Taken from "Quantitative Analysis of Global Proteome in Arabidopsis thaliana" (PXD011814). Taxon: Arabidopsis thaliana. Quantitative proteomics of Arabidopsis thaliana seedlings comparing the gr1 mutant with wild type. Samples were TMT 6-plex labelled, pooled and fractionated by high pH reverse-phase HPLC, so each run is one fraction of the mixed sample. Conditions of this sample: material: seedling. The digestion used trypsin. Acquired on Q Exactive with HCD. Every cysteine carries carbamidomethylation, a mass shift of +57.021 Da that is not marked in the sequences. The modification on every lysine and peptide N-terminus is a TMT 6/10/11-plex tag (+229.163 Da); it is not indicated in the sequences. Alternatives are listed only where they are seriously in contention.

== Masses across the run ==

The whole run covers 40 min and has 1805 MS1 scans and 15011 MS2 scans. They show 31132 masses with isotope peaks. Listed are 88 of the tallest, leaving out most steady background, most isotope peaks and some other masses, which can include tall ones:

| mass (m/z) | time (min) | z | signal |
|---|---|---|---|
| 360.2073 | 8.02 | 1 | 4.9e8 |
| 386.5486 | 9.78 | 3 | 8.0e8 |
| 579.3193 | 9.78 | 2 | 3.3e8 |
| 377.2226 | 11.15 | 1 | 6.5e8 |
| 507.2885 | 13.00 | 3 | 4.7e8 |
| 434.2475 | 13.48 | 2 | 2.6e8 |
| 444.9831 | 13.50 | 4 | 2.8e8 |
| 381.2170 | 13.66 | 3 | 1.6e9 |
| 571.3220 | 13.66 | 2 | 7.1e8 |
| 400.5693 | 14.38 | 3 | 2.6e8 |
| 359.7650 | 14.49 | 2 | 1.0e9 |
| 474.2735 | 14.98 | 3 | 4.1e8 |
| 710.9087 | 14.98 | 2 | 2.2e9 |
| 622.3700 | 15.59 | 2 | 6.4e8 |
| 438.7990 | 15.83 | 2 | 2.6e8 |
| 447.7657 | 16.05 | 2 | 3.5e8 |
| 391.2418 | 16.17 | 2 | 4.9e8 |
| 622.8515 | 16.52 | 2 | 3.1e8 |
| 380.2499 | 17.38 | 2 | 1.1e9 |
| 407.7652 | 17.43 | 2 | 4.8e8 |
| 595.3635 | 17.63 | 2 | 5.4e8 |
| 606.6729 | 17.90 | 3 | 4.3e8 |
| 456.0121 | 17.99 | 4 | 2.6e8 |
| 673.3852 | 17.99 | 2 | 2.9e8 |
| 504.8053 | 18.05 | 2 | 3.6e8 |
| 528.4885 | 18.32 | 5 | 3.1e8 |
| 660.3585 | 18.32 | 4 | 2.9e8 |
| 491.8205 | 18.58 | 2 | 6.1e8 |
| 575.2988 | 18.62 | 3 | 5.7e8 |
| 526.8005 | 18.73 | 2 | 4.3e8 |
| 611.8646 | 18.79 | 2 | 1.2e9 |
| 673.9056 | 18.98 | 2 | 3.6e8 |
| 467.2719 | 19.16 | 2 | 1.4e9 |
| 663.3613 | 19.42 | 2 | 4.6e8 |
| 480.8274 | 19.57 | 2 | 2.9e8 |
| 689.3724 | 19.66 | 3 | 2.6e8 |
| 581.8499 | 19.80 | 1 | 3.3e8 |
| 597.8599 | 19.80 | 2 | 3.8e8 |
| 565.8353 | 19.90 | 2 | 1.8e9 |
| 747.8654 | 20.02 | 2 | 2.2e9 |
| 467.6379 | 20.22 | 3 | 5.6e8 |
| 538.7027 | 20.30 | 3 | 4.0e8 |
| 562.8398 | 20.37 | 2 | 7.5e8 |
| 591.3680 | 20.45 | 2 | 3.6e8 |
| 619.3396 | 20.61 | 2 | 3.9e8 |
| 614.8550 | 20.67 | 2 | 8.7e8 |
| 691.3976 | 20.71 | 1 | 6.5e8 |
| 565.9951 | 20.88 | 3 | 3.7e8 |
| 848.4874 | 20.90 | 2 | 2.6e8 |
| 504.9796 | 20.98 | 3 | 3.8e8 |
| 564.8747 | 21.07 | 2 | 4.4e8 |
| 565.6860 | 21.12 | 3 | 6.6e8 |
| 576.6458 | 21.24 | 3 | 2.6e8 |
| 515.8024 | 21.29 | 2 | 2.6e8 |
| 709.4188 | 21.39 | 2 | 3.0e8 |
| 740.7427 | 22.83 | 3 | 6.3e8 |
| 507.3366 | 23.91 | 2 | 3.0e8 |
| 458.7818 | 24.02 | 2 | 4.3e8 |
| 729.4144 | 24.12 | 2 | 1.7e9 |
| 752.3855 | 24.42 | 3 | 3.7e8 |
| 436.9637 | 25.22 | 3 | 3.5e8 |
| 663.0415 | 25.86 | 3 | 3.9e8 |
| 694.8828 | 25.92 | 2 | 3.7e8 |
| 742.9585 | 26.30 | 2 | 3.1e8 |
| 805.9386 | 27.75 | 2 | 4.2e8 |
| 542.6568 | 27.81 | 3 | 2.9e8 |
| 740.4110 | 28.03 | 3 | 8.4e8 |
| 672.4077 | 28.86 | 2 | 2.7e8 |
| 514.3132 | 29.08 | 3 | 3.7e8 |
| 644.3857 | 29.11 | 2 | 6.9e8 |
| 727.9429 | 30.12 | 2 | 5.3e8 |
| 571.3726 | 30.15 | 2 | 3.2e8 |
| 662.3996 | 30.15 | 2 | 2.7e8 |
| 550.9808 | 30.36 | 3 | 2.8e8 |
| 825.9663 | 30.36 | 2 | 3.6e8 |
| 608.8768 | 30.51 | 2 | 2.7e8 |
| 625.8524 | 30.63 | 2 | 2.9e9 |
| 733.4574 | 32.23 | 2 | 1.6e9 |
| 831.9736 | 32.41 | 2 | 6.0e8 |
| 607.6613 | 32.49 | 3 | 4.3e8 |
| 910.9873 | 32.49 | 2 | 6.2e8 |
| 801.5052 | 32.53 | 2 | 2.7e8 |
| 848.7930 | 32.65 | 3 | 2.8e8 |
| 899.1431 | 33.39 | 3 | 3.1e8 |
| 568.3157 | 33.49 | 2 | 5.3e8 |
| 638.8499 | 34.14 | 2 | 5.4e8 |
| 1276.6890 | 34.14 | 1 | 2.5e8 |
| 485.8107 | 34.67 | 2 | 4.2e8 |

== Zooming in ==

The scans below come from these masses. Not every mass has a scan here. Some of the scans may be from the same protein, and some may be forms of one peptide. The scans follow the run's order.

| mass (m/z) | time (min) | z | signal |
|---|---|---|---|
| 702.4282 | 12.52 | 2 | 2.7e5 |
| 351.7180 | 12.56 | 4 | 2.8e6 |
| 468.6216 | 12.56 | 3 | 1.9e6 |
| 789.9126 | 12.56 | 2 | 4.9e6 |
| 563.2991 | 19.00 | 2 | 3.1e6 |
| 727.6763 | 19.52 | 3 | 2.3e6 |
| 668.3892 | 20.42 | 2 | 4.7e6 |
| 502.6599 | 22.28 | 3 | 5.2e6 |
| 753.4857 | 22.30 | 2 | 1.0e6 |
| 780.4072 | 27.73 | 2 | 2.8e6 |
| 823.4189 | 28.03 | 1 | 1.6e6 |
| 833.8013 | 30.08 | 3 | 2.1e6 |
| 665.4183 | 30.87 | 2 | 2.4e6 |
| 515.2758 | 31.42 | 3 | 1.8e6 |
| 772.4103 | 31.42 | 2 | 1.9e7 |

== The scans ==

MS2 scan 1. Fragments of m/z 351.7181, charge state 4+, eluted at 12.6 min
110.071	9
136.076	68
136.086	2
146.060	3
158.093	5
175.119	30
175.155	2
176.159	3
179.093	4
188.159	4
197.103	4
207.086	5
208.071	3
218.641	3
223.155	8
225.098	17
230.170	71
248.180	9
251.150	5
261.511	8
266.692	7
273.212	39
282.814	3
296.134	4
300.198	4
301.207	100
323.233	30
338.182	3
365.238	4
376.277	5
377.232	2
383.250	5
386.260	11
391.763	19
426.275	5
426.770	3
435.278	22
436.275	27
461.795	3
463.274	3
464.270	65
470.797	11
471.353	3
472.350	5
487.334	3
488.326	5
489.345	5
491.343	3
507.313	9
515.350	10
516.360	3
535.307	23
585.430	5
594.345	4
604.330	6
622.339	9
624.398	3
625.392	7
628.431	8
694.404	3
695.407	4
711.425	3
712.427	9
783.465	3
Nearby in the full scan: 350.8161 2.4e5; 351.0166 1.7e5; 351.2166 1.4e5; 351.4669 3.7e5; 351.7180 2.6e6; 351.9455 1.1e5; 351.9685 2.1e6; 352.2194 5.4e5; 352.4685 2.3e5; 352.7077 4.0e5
Ranked matches:
1) AYASHLKR, probability 99%
Source protein: Small ribosomal subunit protein eS19z (RPS19A, Q9SGA6) (or a close relative)
Interpreted peaks:
175.119: y(1)
266.692: y(2)^2
323.233: y(3)^2
391.763: y(4)^2
261.511: y(4)^3
435.278: y(5)^2
470.797: y(6)^2
301.207: b(1)
464.270: b(2)
535.307: b(3)
622.339: b(4)
158.093: y(1)-NH3
515.350: y(2)-NH3
628.431: y(3)-NH3
383.250: y(4)-NH3^2
426.275: y(5)-H2O^2
426.770: y(5)-NH3^2
461.795: y(6)-H2O^2
604.330: b(4)-H2O
273.212: a(1)
436.275: a(2)
507.313: a(3)
594.345: a(4)
197.103: internal SH-CO
207.086: internal SH-H2O
223.155: internal HL-CO
225.098: internal SH
251.150: internal HL
296.134: internal ASH
338.182: internal SHL
110.071: immonium H
136.076: immonium Y
230.170: whole tag

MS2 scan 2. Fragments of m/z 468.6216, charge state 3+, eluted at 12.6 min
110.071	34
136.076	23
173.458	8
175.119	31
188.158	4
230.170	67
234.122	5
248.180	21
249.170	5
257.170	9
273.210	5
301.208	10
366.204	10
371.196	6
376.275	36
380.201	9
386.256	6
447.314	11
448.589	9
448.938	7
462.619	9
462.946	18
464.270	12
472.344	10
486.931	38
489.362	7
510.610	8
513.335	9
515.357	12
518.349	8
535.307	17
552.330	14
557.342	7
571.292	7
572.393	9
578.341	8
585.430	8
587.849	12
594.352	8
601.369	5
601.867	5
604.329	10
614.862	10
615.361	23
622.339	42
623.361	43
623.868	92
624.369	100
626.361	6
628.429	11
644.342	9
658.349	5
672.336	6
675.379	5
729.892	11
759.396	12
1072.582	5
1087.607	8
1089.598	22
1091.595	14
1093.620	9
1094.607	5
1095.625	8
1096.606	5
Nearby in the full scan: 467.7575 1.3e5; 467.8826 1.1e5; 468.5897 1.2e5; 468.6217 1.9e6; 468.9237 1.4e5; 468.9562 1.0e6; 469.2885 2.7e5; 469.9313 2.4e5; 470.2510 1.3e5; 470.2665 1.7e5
The same neutral mass as scan 1, in a different charge state and at about the same time. Recurring here: that scan's b(1), b(2), b(3), b(4) and y(1).
Ranked matches:
1) AYASHLKR, probability 99%
Source protein: Small ribosomal subunit protein eS19z (RPS19A, Q9SGA6) (or a close relative)
Interpreted peaks:
175.119: y(1)
552.330: y(7)^2
301.208: b(1)
464.270: b(2)
535.307: b(3)
622.339: b(4)
759.396: b(5)
380.201: b(5)^2
628.429: y(3)-NH3
604.329: b(4)-H2O
371.196: b(5)-H2O^2
273.210: a(1)
462.619: parent-H2O^3
462.946: parent-NH3^3
110.071: immonium H
136.076: immonium Y
230.170: whole tag

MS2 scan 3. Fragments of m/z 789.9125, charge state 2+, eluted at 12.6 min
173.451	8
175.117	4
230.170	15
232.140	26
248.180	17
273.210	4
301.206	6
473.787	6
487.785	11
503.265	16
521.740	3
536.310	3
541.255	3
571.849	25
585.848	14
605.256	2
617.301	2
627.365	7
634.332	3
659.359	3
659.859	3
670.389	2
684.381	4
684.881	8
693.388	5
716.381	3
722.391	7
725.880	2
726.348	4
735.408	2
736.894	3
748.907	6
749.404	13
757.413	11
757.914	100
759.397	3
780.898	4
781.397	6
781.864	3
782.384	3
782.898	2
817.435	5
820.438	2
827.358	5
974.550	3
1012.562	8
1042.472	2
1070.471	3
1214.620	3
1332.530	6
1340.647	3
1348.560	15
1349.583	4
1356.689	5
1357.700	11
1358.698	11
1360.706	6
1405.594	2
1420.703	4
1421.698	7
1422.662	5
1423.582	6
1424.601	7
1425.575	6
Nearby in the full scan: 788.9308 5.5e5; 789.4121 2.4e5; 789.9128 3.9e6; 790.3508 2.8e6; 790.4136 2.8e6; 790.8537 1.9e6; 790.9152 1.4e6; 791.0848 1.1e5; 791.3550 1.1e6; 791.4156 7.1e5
Ranked matches:
1) ASDNKPVM[Oxidation]NE, probability 99%
Source protein: Wound-induced basic protein (At3g07230, A0A654F4Y0)
Interpreted peaks:
605.256: y(5)
301.206: b(1)
503.265: b(3)
617.301: b(4)
974.550: b(5)
487.785: b(5)^2
536.310: b(6)^2
585.848: b(7)^2
659.359: b(8)^2
716.381: b(9)^2
541.255: y(5)-CH4SO
1012.562: y(7)-CH4SO
1214.620: y(9)-CH4SO
273.210: a(1)
757.914: parent-CH4SO^2
780.898: parent-H2O^2
781.397: parent-NH3^2
230.170: whole tag
659.859: b(8)^2+i

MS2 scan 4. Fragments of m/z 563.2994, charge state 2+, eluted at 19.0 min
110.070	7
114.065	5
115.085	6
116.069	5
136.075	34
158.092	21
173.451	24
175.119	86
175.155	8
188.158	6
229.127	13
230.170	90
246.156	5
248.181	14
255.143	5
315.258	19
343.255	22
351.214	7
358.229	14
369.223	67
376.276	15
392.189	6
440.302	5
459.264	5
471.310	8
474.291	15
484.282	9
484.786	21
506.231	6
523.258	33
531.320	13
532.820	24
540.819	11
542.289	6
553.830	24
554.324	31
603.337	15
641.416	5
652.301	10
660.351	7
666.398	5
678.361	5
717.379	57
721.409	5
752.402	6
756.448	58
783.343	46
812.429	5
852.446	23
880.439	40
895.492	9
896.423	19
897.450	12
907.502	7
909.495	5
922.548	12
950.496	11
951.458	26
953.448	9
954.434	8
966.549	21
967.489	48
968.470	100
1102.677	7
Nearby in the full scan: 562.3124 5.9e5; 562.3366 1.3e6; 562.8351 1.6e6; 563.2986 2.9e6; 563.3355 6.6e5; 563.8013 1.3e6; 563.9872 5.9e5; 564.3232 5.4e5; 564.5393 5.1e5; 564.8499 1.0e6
Ranked matches:
1) IMEGGYAR, probability 99%
Source protein: Arginase 2, chloroplastic/mitochondrial (ARGAH2, Q9ZPF5) (or a close relative)
Interpreted peaks:
175.119: y(1)
246.156: y(2)
523.258: y(5)
652.301: y(6)
783.343: y(7)
343.255: b(1)
474.291: b(2)
603.337: b(3)
660.351: b(4)
717.379: b(5)
880.439: b(6)
158.092: y(1)-NH3
229.127: y(2)-NH3
392.189: y(3)-NH3
506.231: y(5)-NH3
315.258: a(1)
852.446: a(6)
136.075: immonium Y
230.170: whole tag

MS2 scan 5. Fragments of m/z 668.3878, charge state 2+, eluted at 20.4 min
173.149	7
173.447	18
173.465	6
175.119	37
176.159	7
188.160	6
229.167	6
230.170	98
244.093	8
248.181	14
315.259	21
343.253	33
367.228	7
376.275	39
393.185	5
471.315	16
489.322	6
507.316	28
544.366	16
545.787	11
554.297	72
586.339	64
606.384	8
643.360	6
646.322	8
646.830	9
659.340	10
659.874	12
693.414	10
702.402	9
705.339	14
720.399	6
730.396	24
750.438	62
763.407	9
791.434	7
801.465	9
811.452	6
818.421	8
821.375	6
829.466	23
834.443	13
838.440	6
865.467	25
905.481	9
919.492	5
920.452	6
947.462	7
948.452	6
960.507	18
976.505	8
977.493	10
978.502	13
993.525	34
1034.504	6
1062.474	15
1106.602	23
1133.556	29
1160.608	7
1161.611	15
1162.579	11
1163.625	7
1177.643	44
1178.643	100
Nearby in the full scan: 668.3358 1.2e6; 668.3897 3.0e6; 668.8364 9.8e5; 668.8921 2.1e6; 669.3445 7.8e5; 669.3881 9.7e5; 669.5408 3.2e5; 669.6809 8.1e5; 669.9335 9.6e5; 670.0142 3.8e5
Ranked matches:
1) LQDGSVMK, probability 99%
Source protein: FAD/NAD(P)-binding oxidoreductase family protein (F11F8_15, Q9SF45)
Interpreted peaks:
376.275: y(1)
507.316: y(2)
606.384: y(3)
693.414: y(4)
750.438: y(5)
865.467: y(6)
993.525: y(7)
343.253: b(1)
471.315: b(2)
586.339: b(3)
643.360: b(4)
730.396: b(5)
829.466: b(6)
960.507: b(7)
976.505: y(7)-NH3
811.452: b(6)-H2O
315.259: a(1)
702.402: a(5)
801.465: a(6)
659.874: parent-NH3^2
230.170: whole tag

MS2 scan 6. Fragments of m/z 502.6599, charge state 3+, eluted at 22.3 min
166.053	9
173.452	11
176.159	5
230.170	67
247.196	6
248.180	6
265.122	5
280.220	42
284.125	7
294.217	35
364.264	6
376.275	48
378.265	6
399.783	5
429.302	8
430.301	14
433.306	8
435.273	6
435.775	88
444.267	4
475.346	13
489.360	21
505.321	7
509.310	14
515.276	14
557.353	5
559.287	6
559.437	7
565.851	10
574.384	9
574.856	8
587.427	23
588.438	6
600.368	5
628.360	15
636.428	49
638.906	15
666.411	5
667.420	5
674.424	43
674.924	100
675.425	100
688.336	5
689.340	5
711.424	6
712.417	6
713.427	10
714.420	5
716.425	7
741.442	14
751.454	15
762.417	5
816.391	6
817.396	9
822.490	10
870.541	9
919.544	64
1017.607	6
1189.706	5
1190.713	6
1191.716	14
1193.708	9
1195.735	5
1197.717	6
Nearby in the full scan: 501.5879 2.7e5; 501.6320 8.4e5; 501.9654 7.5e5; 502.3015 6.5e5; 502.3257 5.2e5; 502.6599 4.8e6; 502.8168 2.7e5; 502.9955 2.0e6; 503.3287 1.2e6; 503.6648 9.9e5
Ranked matches:
1) KPADFLK, probability 99%
Source protein: Pre-mRNA-splicing factor SPF27 homolog (MOS4, Q949S9)
Interpreted peaks:
376.275: y(1)
489.360: y(2)
636.428: y(3)
751.454: y(4)
822.490: y(5)
919.544: y(6)
587.427: b(1)
294.217: b(1)^2
378.265: b(3)^2
870.541: b(4)
435.775: b(4)^2
1017.607: b(5)
509.310: b(5)^2
565.851: b(6)^2
559.437: a(1)
284.125: internal PAD
230.170: whole tag

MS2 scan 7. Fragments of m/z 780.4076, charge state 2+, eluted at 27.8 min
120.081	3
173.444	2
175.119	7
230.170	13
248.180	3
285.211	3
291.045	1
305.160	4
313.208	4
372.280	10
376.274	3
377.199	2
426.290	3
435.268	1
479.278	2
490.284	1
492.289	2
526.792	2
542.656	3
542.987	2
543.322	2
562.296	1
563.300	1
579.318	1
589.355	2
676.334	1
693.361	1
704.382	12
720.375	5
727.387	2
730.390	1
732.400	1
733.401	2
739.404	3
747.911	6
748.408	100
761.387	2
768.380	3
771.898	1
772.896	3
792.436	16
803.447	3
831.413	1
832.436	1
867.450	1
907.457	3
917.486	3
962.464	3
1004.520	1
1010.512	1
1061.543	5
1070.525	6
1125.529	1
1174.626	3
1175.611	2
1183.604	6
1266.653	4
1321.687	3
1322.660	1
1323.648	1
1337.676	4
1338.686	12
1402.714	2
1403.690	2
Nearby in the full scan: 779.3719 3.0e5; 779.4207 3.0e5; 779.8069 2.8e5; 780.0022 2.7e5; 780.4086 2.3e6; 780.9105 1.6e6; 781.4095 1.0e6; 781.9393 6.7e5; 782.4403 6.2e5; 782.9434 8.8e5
Ranked matches:
1) M[Oxidation]IYDVNSGLFR, probability 99%
Source protein: Wound-induced basic protein (At3g07230, A0A654F4Y0)
Interpreted peaks:
175.119: y(1)
435.268: y(3)
492.289: y(4)
579.318: y(5)
693.361: y(6)
792.436: y(7)
907.457: y(8)
1070.525: y(9)
1183.604: y(10)
377.199: b(1)
490.284: b(2)
768.380: b(4)
867.450: b(5)
1125.529: b(8)
305.160: y(2)-NH3
562.296: y(5)-NH3
676.334: y(6)-NH3
426.290: b(2)-CH4SO
704.382: b(4)-CH4SO
803.447: b(5)-CH4SO
917.486: b(6)-CH4SO
1004.520: b(7)-CH4SO
1061.543: b(8)-CH4SO
1174.626: b(9)-CH4SO
1321.687: b(10)-CH4SO
748.408: parent-CH4SO^2
771.898: parent-NH3^2
120.081: immonium F
230.170: whole tag

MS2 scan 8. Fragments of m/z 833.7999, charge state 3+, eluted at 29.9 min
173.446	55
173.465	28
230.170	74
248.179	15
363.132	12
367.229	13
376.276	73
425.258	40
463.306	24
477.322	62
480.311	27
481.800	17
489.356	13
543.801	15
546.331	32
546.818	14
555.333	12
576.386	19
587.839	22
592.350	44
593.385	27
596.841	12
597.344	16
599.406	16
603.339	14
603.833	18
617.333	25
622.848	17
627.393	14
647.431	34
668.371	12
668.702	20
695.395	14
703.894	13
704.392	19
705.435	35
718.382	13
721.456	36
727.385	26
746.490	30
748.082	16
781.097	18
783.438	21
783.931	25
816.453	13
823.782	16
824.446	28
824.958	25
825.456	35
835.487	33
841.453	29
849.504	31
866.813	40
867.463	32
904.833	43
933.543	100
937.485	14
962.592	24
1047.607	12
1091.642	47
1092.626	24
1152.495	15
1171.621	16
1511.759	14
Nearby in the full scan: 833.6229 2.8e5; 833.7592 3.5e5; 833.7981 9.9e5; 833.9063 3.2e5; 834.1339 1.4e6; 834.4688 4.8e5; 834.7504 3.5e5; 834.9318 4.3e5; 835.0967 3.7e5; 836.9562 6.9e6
Ranked matches:
1) HILQQLETM[Oxidation]NIVELDTK, probability 99%
Source protein: Small ribosomal subunit protein eS19z (RPS19A, Q9SGA6)
Interpreted peaks:
376.276: y(1)
477.322: y(2)
592.350: y(3)
705.435: y(4)
933.543: y(6)
367.229: b(1)
480.311: b(2)
721.456: b(4)
849.504: b(5)
425.258: b(5)^2
962.592: b(6)
481.800: b(6)^2
1091.642: b(7)
546.331: b(7)^2
596.841: b(8)^2
727.385: b(10)^2
783.931: b(11)^2
816.453: y(5)-H2O
587.839: b(8)-H2O^2
718.382: b(10)-H2O^2
824.446: b(12)-H2O^2
824.958: b(12)-NH3^2
363.132: internal TM[Oxidation]N
230.170: whole tag
597.344: b(8)^2+i
825.456: b(12)-NH3^2+i

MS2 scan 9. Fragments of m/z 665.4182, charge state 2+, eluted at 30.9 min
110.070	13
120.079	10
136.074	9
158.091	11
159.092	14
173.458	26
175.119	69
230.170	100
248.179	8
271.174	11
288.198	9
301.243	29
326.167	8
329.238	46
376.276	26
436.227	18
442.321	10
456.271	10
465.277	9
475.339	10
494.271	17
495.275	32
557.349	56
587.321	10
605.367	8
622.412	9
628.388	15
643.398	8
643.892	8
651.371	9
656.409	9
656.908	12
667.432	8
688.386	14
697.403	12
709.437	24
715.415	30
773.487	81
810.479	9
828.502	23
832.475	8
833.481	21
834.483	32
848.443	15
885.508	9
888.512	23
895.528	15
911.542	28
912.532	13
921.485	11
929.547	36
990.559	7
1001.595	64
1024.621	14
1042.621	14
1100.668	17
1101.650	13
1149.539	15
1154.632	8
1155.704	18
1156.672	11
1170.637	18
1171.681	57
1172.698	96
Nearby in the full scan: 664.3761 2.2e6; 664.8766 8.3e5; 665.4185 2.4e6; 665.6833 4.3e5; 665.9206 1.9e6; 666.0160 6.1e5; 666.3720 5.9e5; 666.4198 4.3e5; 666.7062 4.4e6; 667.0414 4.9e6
Ranked matches:
1) VIDASLTLIR, probability 99%
Source protein: Arginase 2, chloroplastic/mitochondrial (ARGAH2, Q9ZPF5) (or a close relative)
Interpreted peaks:
175.119: y(1)
288.198: y(2)
773.487: y(7)
888.512: y(8)
1001.595: y(9)
329.238: b(1)
442.321: b(2)
557.349: b(3)
628.388: b(4)
715.415: b(5)
828.502: b(6)
929.547: b(7)
1042.621: b(8)
1155.704: b(9)
158.091: y(1)-NH3
271.174: y(2)-NH3
697.403: b(5)-H2O
911.542: b(7)-H2O
1024.621: b(8)-H2O
301.243: a(1)
656.409: parent-H2O^2
656.908: parent-NH3^2
230.170: whole tag

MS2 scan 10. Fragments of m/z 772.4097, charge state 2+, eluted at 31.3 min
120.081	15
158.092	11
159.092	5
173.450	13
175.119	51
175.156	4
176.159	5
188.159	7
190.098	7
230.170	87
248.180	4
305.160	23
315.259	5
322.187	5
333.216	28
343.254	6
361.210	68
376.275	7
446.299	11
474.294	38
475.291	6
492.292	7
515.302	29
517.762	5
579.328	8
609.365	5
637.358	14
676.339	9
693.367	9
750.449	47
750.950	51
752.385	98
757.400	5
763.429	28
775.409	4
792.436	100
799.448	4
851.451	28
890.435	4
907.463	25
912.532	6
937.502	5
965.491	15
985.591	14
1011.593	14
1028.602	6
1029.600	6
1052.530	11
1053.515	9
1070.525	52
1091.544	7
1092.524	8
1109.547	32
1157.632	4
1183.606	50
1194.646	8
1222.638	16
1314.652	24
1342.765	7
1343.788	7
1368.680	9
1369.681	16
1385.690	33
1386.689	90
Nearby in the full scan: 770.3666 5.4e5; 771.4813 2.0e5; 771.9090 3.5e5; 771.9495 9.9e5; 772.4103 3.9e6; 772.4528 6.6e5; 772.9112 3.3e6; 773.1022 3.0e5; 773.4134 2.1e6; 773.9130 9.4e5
Against scan 7, this peptide measures about 16.00 Da lighter. The peaks in common include scan 7's y(1), y(4), y(5), y(6), y(7), y(8), y(9) and y(10). Shifted by that mass: scan 7's b(1) to 361.210, b(2) to 474.294, b(4) to 752.385, b(5) to 851.451, b(8) to 1109.547.
Ranked matches:
1) MIYDVNSGLFR, probability 99%
Source protein: Wound-induced basic protein (At3g07230, A0A654F4Y0)
Interpreted peaks:
175.119: y(1)
322.187: y(2)
492.292: y(4)
579.328: y(5)
693.367: y(6)
792.436: y(7)
907.463: y(8)
1070.525: y(9)
1183.606: y(10)
361.210: b(1)
474.294: b(2)
637.358: b(3)
752.385: b(4)
851.451: b(5)
965.491: b(6)
1052.530: b(7)
1109.547: b(8)
1222.638: b(9)
158.092: y(1)-NH3
305.160: y(2)-NH3
676.339: y(6)-NH3
775.409: y(7)-NH3
890.435: y(8)-NH3
1091.544: b(8)-H2O
1092.524: b(8)-NH3
333.216: a(1)
446.299: a(2)
609.365: a(3)
937.502: a(6)
120.081: immonium F
230.170: whole tag

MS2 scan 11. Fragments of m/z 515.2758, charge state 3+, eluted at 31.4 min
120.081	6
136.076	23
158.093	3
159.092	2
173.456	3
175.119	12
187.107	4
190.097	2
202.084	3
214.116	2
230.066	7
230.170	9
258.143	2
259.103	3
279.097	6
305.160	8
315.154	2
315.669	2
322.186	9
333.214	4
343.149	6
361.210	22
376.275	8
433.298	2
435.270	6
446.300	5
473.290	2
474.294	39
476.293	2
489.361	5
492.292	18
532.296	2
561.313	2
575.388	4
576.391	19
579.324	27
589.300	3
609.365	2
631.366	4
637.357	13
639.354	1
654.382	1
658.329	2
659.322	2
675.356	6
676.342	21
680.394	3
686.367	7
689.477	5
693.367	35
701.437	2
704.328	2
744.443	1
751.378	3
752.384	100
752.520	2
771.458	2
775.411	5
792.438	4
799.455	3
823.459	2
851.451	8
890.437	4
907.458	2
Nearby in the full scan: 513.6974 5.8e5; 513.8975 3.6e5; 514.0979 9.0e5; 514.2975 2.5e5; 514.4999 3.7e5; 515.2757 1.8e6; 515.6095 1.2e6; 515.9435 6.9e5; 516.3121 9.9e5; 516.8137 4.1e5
The same neutral mass as scan 10, in a different charge state and at about the same time. Shared peaks include scan 10's b(5), y(1), y(2), y(4), y(5), y(6), y(7) and y(8).
Ranked matches:
1) MIYDVNSGLFR, probability 99%
Source protein: Wound-induced basic protein (At3g07230, A0A654F4Y0)
Interpreted peaks:
175.119: y(1)
322.186: y(2)
435.270: y(3)
492.292: y(4)
579.324: y(5)
693.367: y(6)
792.438: y(7)
907.458: y(8)
361.210: b(1)
474.294: b(2)
637.357: b(3)
752.384: b(4)
851.451: b(5)
158.093: y(1)-NH3
305.160: y(2)-NH3
561.313: y(5)-H2O
675.356: y(6)-H2O
676.342: y(6)-NH3
775.411: y(7)-NH3
890.437: y(8)-NH3
333.214: a(1)
446.300: a(2)
609.365: a(3)
823.459: a(5)
202.084: internal NS
214.116: internal VN
258.143: internal SGL
259.103: internal NSG
279.097: internal YD
120.081: immonium F
136.076: immonium Y
230.170: whole tag

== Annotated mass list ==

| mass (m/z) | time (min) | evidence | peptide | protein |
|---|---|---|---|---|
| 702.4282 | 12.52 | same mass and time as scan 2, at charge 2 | AYASHLKR | RPS19A (or a close relative) |
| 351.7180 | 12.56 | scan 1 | AYASHLKR | RPS19A (or a close relative) |
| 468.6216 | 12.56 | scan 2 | AYASHLKR | RPS19A (or a close relative) |
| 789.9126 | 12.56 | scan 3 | ASDNKPVM[Oxidation]NE | Wound-induced basic protein (A0A654F4Y0) |
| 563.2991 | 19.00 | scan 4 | IMEGGYAR | ARGAH2 (or a close relative) |
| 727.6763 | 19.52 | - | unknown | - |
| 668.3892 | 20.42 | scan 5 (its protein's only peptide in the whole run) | LQDGSVMK | FAD/NAD(P)-binding oxidoreductase family protein (Q9SF45) (rests on one peptide) |
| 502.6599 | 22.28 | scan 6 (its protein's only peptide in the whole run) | KPADFLK | MOS4 (rests on one peptide) |
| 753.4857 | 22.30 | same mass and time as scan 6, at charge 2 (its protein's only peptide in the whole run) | KPADFLK | MOS4 (rests on one peptide) |
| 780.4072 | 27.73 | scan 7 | M[Oxidation]IYDVNSGLFR | Wound-induced basic protein (A0A654F4Y0) |
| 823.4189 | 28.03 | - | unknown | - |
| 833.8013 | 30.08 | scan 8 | HILQQLETM[Oxidation]NIVELDTK | RPS19A |
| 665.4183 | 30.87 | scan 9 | VIDASLTLIR | ARGAH2 (or a close relative) |
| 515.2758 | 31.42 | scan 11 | MIYDVNSGLFR | Wound-induced basic protein (A0A654F4Y0) |
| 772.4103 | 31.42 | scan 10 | MIYDVNSGLFR | Wound-induced basic protein (A0A654F4Y0) |

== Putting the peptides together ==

- Scans 1, 2 and 8: 2 peptides of Small ribosomal subunit protein eS19z (RPS19A, Q9SGA6). These scans cover residues 18-25 and 103-119 of its 143 residues. 1 of the peptides could also come from a close relative.
- Scans 3, 7, 10 and 11: 2 peptides of Wound-induced basic protein (At3g07230, A0A654F4Y0). These scans cover residues 1-11 and 37-46 of its 46 residues.
- Scans 4 and 9: 2 peptides of Arginase 2, chloroplastic/mitochondrial (ARGAH2, Q9ZPF5). These scans cover residues 38-47 and 210-217 of its 344 residues. Each could also come from a close relative.